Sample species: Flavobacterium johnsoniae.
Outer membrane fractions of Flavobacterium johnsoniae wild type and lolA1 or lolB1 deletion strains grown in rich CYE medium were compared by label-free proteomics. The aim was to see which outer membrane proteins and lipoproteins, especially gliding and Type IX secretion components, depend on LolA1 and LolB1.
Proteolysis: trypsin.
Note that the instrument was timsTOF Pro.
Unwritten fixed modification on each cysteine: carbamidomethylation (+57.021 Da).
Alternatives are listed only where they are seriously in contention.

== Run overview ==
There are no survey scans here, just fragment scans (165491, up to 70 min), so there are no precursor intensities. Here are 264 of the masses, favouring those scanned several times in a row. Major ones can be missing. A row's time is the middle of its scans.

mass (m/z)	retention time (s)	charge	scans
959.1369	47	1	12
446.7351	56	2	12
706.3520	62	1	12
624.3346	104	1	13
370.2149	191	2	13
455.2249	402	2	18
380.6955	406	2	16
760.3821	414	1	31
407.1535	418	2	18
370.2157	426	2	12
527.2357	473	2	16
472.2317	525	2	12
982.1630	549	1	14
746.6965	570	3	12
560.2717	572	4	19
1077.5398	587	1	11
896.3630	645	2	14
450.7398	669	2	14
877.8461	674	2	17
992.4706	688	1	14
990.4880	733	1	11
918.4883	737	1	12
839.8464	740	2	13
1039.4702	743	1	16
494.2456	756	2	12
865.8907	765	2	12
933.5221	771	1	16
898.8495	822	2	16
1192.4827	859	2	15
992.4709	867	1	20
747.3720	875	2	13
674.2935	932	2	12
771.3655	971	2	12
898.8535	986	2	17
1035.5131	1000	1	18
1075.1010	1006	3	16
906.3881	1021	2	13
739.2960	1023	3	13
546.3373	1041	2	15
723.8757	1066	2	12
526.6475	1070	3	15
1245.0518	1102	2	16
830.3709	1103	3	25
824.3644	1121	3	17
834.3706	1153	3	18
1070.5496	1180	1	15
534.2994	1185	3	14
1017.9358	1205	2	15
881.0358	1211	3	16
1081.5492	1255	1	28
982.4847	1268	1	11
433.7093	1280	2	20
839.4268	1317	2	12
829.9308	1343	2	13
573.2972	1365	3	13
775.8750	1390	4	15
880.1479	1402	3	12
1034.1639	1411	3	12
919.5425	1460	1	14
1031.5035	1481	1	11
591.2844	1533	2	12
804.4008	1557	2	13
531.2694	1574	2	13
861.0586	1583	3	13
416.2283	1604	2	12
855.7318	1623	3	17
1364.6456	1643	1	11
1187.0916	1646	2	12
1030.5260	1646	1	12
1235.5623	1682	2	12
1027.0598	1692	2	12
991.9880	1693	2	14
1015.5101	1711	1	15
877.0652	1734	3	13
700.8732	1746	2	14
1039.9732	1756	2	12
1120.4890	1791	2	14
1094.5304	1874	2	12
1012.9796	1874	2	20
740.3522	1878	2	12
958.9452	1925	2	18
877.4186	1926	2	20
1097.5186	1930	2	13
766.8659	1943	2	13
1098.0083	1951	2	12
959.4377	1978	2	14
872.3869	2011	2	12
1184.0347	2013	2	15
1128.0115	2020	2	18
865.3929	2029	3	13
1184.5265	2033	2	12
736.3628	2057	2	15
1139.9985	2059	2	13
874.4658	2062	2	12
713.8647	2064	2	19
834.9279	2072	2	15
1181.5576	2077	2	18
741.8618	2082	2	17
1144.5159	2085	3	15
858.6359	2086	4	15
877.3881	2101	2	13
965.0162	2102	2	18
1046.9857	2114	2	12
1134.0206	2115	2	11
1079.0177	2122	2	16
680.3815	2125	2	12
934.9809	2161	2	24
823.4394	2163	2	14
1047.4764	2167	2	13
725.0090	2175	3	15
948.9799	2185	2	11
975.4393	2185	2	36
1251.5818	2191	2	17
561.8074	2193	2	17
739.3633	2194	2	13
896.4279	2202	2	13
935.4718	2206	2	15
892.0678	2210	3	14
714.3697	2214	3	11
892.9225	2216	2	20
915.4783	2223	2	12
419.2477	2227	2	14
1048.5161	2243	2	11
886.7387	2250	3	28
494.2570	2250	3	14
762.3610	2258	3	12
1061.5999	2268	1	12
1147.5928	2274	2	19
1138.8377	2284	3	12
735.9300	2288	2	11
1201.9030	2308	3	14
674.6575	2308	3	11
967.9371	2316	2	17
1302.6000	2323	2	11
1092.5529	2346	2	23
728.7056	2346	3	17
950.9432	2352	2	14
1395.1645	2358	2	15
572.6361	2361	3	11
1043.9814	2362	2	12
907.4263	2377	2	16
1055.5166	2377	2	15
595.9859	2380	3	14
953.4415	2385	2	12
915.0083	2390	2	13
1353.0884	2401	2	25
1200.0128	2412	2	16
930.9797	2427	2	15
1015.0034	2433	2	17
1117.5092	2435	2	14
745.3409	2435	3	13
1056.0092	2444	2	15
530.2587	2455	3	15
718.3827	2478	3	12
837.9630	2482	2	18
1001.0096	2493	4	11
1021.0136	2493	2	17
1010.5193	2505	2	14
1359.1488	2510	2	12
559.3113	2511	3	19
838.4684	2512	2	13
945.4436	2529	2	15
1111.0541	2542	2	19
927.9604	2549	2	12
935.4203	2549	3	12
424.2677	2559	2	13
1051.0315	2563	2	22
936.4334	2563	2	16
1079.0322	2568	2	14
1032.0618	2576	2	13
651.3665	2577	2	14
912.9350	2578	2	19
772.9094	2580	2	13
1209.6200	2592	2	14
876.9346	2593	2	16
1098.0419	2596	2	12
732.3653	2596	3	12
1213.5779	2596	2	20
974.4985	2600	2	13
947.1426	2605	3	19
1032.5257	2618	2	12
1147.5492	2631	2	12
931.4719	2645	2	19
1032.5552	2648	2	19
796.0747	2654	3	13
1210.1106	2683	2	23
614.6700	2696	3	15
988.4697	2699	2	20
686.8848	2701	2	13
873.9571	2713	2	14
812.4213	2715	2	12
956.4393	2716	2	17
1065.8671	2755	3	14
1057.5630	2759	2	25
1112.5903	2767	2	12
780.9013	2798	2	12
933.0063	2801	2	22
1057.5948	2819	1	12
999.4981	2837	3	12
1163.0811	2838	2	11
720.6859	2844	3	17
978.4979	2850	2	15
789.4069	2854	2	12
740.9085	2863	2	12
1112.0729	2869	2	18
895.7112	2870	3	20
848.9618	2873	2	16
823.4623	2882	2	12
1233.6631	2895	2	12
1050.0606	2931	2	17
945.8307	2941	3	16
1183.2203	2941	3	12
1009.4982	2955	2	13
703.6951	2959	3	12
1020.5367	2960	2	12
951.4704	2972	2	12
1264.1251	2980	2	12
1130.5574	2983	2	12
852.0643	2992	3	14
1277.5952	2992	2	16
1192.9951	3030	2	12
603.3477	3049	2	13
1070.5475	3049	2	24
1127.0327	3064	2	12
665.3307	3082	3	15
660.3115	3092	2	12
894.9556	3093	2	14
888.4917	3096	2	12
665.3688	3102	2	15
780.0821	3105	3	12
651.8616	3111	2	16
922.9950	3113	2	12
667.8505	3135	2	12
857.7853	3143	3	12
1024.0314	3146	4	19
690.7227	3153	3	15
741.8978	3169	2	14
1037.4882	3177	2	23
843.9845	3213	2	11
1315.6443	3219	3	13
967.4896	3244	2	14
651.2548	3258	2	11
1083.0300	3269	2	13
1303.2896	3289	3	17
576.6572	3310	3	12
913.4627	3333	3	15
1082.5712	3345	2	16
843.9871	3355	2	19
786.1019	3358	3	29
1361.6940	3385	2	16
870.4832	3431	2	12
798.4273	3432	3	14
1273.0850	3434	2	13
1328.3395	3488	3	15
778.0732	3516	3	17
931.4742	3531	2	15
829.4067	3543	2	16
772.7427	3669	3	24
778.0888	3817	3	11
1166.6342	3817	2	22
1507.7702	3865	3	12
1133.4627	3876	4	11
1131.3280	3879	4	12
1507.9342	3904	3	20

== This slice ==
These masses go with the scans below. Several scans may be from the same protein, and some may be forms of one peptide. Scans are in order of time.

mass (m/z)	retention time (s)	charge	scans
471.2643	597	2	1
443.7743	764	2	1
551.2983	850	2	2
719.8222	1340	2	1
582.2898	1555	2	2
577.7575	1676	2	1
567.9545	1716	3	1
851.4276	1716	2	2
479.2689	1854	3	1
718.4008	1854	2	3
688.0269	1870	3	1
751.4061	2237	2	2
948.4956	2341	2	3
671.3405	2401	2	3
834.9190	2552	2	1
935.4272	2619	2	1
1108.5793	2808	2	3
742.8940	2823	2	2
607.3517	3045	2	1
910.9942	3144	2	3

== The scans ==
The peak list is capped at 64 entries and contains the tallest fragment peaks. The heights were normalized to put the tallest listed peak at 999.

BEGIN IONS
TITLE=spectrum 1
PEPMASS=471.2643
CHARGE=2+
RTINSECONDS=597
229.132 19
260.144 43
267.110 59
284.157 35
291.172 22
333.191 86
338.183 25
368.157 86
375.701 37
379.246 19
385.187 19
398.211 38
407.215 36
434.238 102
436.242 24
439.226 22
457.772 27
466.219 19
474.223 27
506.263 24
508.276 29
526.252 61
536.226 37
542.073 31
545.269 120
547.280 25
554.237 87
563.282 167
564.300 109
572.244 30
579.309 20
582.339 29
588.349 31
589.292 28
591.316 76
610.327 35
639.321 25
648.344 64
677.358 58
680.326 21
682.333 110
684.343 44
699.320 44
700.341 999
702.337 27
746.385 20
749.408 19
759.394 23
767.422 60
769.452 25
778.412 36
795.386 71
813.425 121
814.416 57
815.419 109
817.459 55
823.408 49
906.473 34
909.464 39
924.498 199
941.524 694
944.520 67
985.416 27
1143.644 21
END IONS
Top candidate: KIHETWK - 0.99
Fragment ions: 333.19 = y2, 368.16 = internal HET, 379.25 = b3, 398.21 = b6++, 407.22 = y6++, 434.24 = y3, 545.27 = y4-H2O, 554.24 = internal HETW, 563.28 = y4, 682.33 = y5-H2O, 700.34 = y5, 813.43 = y6, 941.52 = parent

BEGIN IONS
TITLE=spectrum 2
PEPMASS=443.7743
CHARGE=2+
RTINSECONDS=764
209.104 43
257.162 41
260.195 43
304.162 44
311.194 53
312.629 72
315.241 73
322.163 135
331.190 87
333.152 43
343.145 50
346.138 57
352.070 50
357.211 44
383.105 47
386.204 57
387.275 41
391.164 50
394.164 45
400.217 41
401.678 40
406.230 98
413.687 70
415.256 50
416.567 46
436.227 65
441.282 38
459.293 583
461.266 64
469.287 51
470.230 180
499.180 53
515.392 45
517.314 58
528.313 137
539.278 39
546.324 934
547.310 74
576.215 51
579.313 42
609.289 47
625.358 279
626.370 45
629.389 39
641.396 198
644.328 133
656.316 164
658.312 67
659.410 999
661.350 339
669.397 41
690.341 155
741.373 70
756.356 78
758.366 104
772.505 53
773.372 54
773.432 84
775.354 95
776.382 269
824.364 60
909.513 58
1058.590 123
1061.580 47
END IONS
Top candidate: GGILSPSKK - 0.99
Fragment ions: 400.22 = internal SPSK, 415.26 = y8++, 441.28 = y4-H2O, 459.29 = y4, 528.31 = y5-H2O, 546.32 = y5, 641.40 = y6-H2O, 659.41 = y6

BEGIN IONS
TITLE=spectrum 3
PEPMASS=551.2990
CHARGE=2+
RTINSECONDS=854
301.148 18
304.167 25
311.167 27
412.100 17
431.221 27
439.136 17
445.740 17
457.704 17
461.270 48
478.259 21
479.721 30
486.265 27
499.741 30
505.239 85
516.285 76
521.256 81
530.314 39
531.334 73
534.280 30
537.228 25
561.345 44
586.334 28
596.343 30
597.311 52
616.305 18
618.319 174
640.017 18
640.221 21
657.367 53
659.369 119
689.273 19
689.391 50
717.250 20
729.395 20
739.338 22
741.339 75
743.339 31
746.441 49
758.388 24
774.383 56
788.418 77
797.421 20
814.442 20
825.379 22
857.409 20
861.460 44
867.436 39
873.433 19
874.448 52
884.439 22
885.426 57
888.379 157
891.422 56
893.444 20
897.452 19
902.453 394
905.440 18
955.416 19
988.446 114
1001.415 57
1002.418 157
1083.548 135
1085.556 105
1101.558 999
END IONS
Top candidate: AKNEEILER - 0.65
Fragment ions: 304.17 = y2, 659.37 = y5, 788.42 = y6, 884.44 = y7-H2O, 885.43 = y7-NH3, 902.45 = y7

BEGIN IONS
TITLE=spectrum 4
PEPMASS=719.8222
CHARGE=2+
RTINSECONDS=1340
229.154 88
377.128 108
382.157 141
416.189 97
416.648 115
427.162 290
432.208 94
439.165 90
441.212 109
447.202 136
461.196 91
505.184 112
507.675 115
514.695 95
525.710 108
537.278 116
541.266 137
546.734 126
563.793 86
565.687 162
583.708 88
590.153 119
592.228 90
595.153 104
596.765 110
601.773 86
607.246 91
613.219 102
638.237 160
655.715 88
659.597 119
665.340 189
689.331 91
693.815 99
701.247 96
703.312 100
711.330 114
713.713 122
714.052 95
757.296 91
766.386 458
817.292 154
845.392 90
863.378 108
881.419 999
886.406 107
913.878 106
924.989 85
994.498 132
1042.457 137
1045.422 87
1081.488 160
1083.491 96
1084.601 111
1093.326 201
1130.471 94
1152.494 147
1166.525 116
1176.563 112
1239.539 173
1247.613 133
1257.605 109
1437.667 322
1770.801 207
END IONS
Top candidate: ENNSIDTGANFTR - 0.90
Fragment ions: 427.16 = b4-H2O, 432.21 = y8-H2O++, 441.21 = y8++, 537.28 = y4, 541.27 = y10++, 665.34 = y6, 711.33 = parent-NH3++, 757.30 = b7-NH3, 766.39 = y7, 881.42 = y8, 994.50 = y9

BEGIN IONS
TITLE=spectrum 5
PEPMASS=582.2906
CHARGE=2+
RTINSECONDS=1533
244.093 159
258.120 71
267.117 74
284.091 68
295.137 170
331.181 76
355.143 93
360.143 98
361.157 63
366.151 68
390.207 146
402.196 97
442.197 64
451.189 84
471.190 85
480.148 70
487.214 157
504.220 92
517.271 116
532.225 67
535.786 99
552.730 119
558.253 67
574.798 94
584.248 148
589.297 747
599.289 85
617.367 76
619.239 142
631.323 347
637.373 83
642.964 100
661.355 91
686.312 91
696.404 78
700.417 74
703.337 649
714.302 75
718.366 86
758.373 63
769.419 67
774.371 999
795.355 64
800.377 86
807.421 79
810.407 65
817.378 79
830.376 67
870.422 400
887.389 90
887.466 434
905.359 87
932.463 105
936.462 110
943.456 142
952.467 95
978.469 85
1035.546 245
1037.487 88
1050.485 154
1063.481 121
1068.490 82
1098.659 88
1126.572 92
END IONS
Top candidate: EFLANPTESR - 0.90
Fragment ions: 390.21 = b3, 442.20 = internal NPTE, 558.25 = b5-NH3, 589.30 = y5, 686.31 = y6-NH3, 703.34 = y6, 774.37 = y7, 870.42 = y8-NH3, 887.47 = y8

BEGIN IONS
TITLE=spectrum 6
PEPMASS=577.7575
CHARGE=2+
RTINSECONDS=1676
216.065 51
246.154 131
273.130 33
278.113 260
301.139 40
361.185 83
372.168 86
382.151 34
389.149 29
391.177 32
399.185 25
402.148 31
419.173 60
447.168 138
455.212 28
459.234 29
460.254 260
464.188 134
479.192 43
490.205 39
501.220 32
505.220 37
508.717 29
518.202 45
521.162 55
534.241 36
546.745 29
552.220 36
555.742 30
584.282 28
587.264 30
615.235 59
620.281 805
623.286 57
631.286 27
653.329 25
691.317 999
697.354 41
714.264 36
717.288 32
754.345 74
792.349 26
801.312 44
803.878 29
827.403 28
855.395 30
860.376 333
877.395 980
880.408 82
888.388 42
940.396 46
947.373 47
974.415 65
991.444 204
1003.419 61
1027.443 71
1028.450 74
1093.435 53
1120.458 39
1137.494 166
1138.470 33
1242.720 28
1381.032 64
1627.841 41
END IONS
Top candidate: YNWACVDAR - 0.99
Fragment ions: 246.15 = y2, 278.11 = b2, 361.19 = y3, 372.17 = internal NWA, 447.17 = b3-NH3, 460.25 = y4, 464.19 = b3, 518.20 = b4-NH3, 620.28 = y5, 691.32 = y6, 860.38 = y7-NH3, 877.40 = y7, 974.42 = y8-NH3, 991.44 = y8

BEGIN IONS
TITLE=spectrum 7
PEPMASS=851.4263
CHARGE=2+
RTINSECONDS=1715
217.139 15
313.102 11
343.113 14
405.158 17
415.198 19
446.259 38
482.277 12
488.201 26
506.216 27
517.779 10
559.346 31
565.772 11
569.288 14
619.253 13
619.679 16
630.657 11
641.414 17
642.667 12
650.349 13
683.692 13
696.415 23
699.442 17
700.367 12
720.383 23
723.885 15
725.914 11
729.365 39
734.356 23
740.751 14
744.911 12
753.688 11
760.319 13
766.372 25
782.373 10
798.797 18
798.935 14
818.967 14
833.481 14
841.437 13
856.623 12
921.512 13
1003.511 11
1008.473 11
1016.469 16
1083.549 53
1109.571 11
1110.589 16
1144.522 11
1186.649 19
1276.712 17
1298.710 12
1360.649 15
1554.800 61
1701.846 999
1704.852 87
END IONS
Top candidate: MICTIYSHHLGLEK - 0.90
Fragment ions: 217.14 = a2, 405.16 = b3, 446.26 = y4, 488.20 = b4-H2O, 506.22 = b4, 559.35 = y5, 696.42 = y6, 729.37 = y12++, 782.37 = b6, 1083.55 = y9, 1701.85 = parent

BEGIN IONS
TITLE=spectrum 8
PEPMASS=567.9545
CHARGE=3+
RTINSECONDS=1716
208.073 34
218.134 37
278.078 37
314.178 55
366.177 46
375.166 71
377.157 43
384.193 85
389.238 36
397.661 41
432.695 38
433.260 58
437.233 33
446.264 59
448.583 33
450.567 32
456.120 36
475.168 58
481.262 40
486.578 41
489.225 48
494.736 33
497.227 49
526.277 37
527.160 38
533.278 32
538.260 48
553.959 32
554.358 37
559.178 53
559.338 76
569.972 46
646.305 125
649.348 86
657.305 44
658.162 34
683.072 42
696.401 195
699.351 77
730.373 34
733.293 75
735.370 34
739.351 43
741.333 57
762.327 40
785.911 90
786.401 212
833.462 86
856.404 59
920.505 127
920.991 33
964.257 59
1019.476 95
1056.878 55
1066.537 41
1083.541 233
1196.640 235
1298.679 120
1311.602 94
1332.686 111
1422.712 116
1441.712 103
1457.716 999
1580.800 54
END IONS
The same neutral mass as scan 7, in a different charge state and at about the same time. Recurring here: that scan's y4, y5, y6 and y9.
Top candidate: MICTIYSHHLGLEK - 0.99
Fragment ions: 375.17 = internal ICT, 389.24 = y3, 446.26 = y4, 486.58 = y12+++, 533.28 = y9-H2O++, 559.34 = y5, 649.35 = y11++, 657.31 = b11++, 696.40 = y6, 785.91 = y13++, 833.46 = y7, 920.51 = y8, 1066.54 = y9-NH3, 1083.54 = y9, 1196.64 = y10, 1457.72 = y12

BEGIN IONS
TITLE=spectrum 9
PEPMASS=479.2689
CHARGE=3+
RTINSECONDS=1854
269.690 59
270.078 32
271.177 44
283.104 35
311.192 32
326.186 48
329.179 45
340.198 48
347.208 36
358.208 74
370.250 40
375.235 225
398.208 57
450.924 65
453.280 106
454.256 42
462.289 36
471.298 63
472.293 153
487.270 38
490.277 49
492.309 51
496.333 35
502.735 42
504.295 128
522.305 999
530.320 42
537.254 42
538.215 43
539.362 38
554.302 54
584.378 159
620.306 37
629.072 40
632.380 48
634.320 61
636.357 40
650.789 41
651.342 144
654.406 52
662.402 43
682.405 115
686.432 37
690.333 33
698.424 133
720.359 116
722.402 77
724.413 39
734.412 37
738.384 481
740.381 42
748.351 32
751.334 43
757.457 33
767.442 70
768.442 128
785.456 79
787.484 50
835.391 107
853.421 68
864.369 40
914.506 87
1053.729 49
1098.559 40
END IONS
Top candidate: KIQTLNSEFSIR - 0.99
Fragment ions: 271.18 = y2-NH3, 358.21 = y3-NH3, 370.25 = b3, 375.24 = y3, 453.28 = b4-H2O, 471.30 = b4, 504.30 = y4-H2O, 522.31 = y4, 584.38 = b5, 634.32 = y5-NH3, 651.34 = y5, 698.42 = b6, 720.36 = y6-H2O, 738.38 = y6, 757.46 = a7, 767.44 = b7-H2O, 768.44 = b7-NH3, 785.46 = b7, 835.39 = y7-NH3, 914.51 = b8

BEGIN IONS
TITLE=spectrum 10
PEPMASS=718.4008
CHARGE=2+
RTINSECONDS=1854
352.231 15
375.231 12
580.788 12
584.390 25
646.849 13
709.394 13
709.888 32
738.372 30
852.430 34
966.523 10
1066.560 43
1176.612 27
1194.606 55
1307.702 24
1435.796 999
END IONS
Top candidate: KIQTLNSEFSIR - 0.99
Fragment ions: 352.23 = b3-H2O, 375.23 = y3, 709.39 = parent-H2O++, 709.89 = parent-NH3++, 738.37 = y6, 852.43 = y7, 1066.56 = y9, 1176.61 = y10-H2O, 1194.61 = y10, 1307.70 = y11, 1435.80 = parent

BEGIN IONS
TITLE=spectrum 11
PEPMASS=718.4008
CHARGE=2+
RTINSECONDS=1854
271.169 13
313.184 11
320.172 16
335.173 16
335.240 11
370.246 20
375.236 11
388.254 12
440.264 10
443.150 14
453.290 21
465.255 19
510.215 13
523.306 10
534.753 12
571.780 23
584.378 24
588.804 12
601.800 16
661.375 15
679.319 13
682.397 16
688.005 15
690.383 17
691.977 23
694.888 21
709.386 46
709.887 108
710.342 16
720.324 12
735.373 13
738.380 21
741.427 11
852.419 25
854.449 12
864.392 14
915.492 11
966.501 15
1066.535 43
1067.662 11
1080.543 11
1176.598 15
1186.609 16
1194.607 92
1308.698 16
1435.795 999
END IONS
Same precursor as scan 10 and at about the same time. Recurring here: scan 10's y3, y6, y7 and y10.
Top candidate: KIQTLNSEFSIR - 0.90
Fragment ions: 370.25 = b3, 375.24 = y3, 584.38 = b5, 588.80 = y10-H2O++, 709.89 = parent-NH3++, 738.38 = y6, 852.42 = y7, 1176.60 = y10-H2O, 1194.61 = y10, 1435.80 = parent

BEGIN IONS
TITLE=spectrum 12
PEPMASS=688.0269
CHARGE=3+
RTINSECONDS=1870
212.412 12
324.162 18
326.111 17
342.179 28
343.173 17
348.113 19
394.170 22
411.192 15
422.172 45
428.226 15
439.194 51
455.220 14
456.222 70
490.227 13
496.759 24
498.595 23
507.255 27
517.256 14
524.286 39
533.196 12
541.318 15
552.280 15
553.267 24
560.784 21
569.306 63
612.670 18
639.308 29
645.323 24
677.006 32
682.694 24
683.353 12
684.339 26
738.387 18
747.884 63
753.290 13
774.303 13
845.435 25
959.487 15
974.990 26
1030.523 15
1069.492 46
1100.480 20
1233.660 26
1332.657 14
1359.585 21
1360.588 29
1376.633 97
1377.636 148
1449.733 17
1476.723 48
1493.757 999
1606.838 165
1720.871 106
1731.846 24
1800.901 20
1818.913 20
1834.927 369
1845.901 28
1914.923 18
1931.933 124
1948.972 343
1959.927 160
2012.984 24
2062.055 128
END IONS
Top candidate: INNNLPYIESERETTIR - 0.90
Fragment ions: 324.16 = b3-H2O, 342.18 = b3, 428.23 = a4, 439.19 = b4-NH3, 456.22 = b4, 552.28 = b5-NH3, 560.78 = y9++, 569.31 = b5, 738.39 = y12-H2O++, 974.99 = y16++, 1233.66 = y10, 1476.72 = y12-NH3, 1493.76 = y12, 1606.84 = y13, 1720.87 = y14, 1834.93 = y15, 1931.93 = y16-NH3, 1948.97 = y16, 2062.06 = parent

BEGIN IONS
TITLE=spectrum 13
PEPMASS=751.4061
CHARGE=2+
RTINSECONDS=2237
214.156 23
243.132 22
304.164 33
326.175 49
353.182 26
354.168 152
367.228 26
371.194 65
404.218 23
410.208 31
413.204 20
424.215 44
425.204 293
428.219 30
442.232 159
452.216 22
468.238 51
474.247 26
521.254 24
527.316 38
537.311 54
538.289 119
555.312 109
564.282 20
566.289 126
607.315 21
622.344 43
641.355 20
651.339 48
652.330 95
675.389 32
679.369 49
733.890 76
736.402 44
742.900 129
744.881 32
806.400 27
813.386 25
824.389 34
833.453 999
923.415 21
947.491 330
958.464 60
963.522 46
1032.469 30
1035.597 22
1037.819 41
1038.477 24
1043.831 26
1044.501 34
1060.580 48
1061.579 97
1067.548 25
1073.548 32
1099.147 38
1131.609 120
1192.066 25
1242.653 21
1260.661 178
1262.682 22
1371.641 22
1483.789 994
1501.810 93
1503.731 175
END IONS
Top candidate: QIEAINPGIVYER - 0.99
Fragment ions: 214.16 = a2, 243.13 = internal IE, 304.16 = y2, 353.18 = b3-H2O, 354.17 = b3-NH3, 371.19 = b3, 424.22 = b4-H2O, 425.20 = b4-NH3, 442.23 = b4, 474.25 = y8++, 527.32 = a5, 537.31 = b5-H2O, 538.29 = b5-NH3, 555.31 = b5, 566.29 = y4, 651.34 = b6-H2O, 652.33 = b6-NH3, 679.37 = y5, 736.40 = y6, 742.90 = parent-NH3++, 806.40 = b8-NH3, 833.45 = y7, 947.49 = y8, 1035.60 = b10, 1060.58 = y9, 1131.61 = y10, 1242.65 = y11-H2O, 1260.66 = y11, 1501.81 = parent

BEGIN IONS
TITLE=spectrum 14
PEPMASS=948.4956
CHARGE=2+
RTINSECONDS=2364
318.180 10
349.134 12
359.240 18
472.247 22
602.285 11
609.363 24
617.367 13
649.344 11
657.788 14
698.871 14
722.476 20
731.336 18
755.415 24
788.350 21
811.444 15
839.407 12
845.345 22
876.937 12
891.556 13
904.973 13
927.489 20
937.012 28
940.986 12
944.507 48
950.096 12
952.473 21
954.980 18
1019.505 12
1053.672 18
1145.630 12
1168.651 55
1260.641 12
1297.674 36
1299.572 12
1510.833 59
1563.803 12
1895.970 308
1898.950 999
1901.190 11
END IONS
Top candidate: GLYGFVDSLPTENEKVK - 0.60
Fragment ions: 617.37 = y5, 839.41 = b8, 927.49 = y8-NH3, 944.51 = y8, 952.47 = b9, 1895.97 = parent

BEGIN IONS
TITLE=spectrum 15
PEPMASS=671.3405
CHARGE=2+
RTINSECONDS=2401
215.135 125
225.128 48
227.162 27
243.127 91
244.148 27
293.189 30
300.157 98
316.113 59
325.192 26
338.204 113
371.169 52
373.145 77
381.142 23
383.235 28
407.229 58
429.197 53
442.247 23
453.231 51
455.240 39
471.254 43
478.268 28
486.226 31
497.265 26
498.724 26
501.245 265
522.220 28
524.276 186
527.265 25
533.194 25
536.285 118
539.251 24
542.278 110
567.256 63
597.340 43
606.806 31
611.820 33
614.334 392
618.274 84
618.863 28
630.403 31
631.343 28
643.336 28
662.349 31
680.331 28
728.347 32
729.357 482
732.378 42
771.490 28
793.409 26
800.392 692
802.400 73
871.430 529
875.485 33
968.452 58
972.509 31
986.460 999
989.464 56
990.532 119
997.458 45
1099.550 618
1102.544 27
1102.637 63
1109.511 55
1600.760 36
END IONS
Top candidate: EILDAADLYYR - 0.99
Fragment ions: 215.14 = a2, 300.16 = internal LDA, 338.20 = b3-H2O, 453.23 = b4-H2O, 471.25 = b4, 501.25 = y3, 524.28 = b5-H2O, 542.28 = b5, 606.81 = y10++, 614.33 = y4, 728.35 = b7, 729.36 = y5, 800.39 = y6, 871.43 = y7, 968.45 = y8-H2O, 986.46 = y8, 1099.55 = y9

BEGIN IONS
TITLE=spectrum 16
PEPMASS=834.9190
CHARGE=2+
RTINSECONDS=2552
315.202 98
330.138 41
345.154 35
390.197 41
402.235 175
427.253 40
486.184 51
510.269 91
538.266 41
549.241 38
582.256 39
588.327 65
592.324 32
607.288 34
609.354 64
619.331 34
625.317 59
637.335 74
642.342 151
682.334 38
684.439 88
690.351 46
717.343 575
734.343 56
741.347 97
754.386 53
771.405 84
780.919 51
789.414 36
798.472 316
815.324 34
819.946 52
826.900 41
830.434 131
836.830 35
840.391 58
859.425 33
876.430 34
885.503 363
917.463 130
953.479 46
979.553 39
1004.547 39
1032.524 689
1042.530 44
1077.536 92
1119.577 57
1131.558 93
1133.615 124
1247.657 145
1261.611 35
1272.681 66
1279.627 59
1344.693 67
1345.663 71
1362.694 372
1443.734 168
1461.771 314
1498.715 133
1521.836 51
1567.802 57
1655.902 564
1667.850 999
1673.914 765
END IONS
Top candidate: GLYGFVDSLPTENEK - 0.90
Fragment ions: 390.20 = y3, 538.27 = b5, 619.33 = b6-H2O, 637.34 = b6, 717.34 = y6, 734.34 = b7-H2O, 741.35 = y13-NH3++, 830.43 = y7, 917.46 = y8, 1131.56 = y10, 1261.61 = b12-H2O, 1279.63 = b12, 1498.72 = y13

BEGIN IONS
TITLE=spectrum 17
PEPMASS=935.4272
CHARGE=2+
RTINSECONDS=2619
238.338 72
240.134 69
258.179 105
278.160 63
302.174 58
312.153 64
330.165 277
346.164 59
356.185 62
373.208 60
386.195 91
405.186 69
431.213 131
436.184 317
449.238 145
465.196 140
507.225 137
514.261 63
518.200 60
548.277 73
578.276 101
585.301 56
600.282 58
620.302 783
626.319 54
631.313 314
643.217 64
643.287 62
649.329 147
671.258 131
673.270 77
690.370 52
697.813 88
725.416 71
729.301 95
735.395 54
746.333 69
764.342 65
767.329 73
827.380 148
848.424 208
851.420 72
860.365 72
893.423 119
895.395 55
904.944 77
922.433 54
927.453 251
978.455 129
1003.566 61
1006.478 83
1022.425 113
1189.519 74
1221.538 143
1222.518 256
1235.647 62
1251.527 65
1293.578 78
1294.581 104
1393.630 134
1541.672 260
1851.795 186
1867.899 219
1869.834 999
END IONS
Top candidate: TDLFTADEEDILACEK - 0.99
Fragment ions: 302.17 = a3, 312.15 = b3-H2O, 330.17 = b3, 436.18 = y3, 507.23 = y4, 578.28 = b5, 620.30 = y5, 631.31 = b6-H2O, 649.33 = b6, 746.33 = b7-H2O, 764.34 = b7, 827.38 = y14++, 848.42 = y7, 1022.43 = b9, 1221.54 = y10, 1393.63 = y12, 1869.83 = parent

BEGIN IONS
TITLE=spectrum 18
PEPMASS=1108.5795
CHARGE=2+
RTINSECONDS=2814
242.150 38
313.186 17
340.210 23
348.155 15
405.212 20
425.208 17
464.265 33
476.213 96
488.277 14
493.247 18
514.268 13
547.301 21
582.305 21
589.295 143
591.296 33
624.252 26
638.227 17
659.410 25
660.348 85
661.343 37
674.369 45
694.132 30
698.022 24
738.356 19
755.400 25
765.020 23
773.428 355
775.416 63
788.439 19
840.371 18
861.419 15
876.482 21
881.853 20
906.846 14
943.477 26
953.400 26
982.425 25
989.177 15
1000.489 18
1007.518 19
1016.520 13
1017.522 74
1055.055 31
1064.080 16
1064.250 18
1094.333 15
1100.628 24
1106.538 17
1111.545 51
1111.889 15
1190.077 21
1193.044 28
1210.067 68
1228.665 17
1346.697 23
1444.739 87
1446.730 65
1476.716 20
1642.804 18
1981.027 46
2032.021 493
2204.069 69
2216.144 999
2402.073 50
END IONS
Top candidate: AIPSYQIPQIDDSELTANLK - 0.90
Fragment ions: 348.16 = internal PSY, 405.21 = internal YQI, 476.21 = internal PSYQ, 514.27 = b5-H2O, 659.41 = y6, 660.35 = b6, 755.40 = b7-H2O, 773.43 = b7, 788.44 = y7, 1007.52 = y18-H2O++, 1016.52 = y18++, 1346.70 = y12, 2032.02 = y18, 2216.14 = parent

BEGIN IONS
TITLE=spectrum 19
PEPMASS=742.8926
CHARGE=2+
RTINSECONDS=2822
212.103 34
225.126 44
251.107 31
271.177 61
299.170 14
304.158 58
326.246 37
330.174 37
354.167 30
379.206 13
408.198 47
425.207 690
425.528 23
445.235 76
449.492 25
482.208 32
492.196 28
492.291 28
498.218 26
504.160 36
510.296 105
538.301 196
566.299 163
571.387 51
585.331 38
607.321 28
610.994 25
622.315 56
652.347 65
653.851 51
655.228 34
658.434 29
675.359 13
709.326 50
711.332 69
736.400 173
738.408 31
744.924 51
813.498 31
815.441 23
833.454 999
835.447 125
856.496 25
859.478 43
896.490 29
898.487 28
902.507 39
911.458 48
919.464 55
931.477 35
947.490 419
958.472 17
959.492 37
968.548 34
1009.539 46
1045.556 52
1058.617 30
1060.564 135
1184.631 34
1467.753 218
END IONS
Against scan 13, this peptide measures about 17.03 Da lighter. The peaks in common include scan 13's y2, y4, y6, y7, y8 and y9. Shifted by that mass: that scan's b3 to 354.17, b4 to 425.21.
Top candidate: (pyro)-QIEAINPGIVYER - 0.99
Fragment ions: 212.10 = internal NP, 225.13 = b2, 299.17 = internal AIN, 304.16 = y2, 354.17 = b3, 425.21 = b4, 566.30 = y4, 622.32 = y11-NH3++, 736.40 = y6, 815.44 = y7-H2O, 833.45 = y7, 947.49 = y8, 1060.56 = y9

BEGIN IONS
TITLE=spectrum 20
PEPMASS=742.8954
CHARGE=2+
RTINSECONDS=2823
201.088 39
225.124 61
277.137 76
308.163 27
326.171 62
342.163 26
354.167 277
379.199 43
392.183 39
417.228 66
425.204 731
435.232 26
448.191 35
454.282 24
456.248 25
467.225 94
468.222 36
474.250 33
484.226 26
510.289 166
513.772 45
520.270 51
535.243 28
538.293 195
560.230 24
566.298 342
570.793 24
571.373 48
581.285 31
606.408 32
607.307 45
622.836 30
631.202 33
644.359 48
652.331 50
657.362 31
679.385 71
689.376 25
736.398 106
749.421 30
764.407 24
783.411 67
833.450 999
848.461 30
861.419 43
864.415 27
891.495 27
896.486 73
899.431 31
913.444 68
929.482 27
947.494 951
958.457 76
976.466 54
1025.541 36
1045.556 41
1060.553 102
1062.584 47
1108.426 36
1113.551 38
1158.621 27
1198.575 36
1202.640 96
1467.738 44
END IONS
Same precursor as scan 19 and at about the same time. The peaks in common include scan 19's b2, b3, b4, y4, y6, y7 and y8.
Top candidate: (pyro)-QIEAINPGIVYER - 0.99
Fragment ions: 201.09 = internal EA, 225.12 = b2, 326.17 = a3, 354.17 = b3, 392.18 = internal VYE, 417.23 = y7++, 425.20 = b4, 467.23 = y3, 474.25 = y8++, 510.29 = a5, 520.27 = b5-H2O, 538.29 = b5, 566.30 = y4, 652.33 = b6, 679.39 = y5, 736.40 = y6, 833.45 = y7, 929.48 = y8-H2O, 947.49 = y8

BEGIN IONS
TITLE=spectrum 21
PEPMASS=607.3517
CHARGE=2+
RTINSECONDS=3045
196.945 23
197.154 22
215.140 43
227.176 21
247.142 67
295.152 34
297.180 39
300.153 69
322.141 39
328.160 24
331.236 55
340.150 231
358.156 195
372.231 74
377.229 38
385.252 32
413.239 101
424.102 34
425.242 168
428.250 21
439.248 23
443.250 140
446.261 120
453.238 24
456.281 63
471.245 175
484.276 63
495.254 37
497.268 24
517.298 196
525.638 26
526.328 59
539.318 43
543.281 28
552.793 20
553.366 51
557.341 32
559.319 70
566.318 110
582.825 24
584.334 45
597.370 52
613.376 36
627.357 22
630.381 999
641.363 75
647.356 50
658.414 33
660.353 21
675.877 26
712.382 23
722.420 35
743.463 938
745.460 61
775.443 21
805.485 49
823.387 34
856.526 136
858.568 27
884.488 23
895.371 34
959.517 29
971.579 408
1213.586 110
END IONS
Top candidate: ELDIIIADLAK - 0.99
Fragment ions: 215.14 = a2, 227.18 = internal II, 300.15 = internal IAD, 331.24 = y3, 340.15 = b3-H2O, 358.16 = b3, 372.23 = y7++, 413.24 = internal IIAD, 428.25 = y4-H2O, 443.25 = a4, 446.26 = y4, 453.24 = b4-H2O, 471.25 = b4, 517.30 = y5, 566.32 = b5-H2O, 584.33 = b5, 630.38 = y6, 743.46 = y7, 971.58 = y9

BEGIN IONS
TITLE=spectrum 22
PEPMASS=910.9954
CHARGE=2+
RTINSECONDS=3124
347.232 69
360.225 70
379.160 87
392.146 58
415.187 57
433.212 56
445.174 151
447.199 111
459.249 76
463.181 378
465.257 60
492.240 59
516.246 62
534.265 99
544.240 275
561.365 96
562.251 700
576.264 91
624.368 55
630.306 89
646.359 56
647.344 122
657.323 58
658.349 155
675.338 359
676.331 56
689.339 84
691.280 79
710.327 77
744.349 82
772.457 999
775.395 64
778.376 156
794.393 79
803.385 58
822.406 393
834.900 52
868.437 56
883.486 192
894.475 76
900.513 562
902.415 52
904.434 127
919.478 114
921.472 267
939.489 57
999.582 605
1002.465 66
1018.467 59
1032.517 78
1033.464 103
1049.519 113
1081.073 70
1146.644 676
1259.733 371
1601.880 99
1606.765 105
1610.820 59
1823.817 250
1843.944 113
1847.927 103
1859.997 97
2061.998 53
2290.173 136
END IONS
Top candidate: EFDAVLFVQPNTIISK - 0.99
Fragment ions: 347.23 = y3, 392.15 = b3, 445.17 = b4-H2O, 463.18 = b4, 544.24 = b5-H2O, 561.37 = y5, 562.25 = b5, 647.34 = a6, 657.32 = b6-H2O, 675.34 = b6, 772.46 = y7, 822.41 = b7, 883.49 = y8-NH3, 900.51 = y8, 921.47 = b8, 999.58 = y9, 1032.52 = b9-NH3, 1049.52 = b9, 1146.64 = y10, 1259.73 = y11

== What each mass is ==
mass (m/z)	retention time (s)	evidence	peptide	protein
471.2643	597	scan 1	KIHETWK	DUF4272 domain-containing protein (A5FCI8)
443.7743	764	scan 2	GGILSPSKK	DUF4272 domain-containing protein (A5FCI8)
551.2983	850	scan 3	AKNEEILER (uncertain)	DUF4272 domain-containing protein (A5FCI8), if the peptide is right
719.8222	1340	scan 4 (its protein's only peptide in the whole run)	ENNSIDTGANFTR	histidine kinase (A5FAA6) (rests on one peptide)
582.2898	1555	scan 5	EFLANPTESR	DUF4272 domain-containing protein (A5FCI8)
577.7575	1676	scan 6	YNWACVDAR	DUF4272 domain-containing protein (A5FCI8)
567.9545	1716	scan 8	MICTIYSHHLGLEK	DUF4272 domain-containing protein (A5FCI8)
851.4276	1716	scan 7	MICTIYSHHLGLEK	DUF4272 domain-containing protein (A5FCI8)
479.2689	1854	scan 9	KIQTLNSEFSIR	DUF4272 domain-containing protein (A5FCI8)
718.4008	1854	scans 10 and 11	KIQTLNSEFSIR	DUF4272 domain-containing protein (A5FCI8)
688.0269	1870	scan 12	INNNLPYIESERETTIR	DUF4272 domain-containing protein (A5FCI8)
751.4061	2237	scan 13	QIEAINPGIVYER	DUF4272 domain-containing protein (A5FCI8)
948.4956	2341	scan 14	GLYGFVDSLPTENEKVK (uncertain)	DUF4272 domain-containing protein (A5FCI8), if the peptide is right
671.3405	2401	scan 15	EILDAADLYYR	DUF4272 domain-containing protein (A5FCI8)
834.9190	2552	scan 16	GLYGFVDSLPTENEK	DUF4272 domain-containing protein (A5FCI8)
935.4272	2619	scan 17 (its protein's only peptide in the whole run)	TDLFTADEEDILACEK	SMI1-KNR4 cell-wall (A0A1M5GYR8) (rests on one peptide)
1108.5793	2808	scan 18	AIPSYQIPQIDDSELTANLK	DUF4272 domain-containing protein (A5FCI8)
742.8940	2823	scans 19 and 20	(pyro)-QIEAINPGIVYER	DUF4272 domain-containing protein (A5FCI8)
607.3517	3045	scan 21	ELDIIIADLAK	DUF4272 domain-containing protein (A5FCI8)
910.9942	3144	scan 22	EFDAVLFVQPNTIISK	DUF4272 domain-containing protein (A5FCI8)

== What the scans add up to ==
- Scans 1, 2, 5, 6, 7, 8, 9, 10, 11, 12, 13, 15, 16, 18, 19, 20, 21 and 22: 13 peptides of DUF4272 domain-containing protein (Fjoh_4073, A5FCI8). These scans cover residues 1-14, 41-49, 58-92, 100-111, 119-145, 209-225, 272-288, 345-364 and 369-381 of its 403 residues. Scans 3 and 14 may belong here too.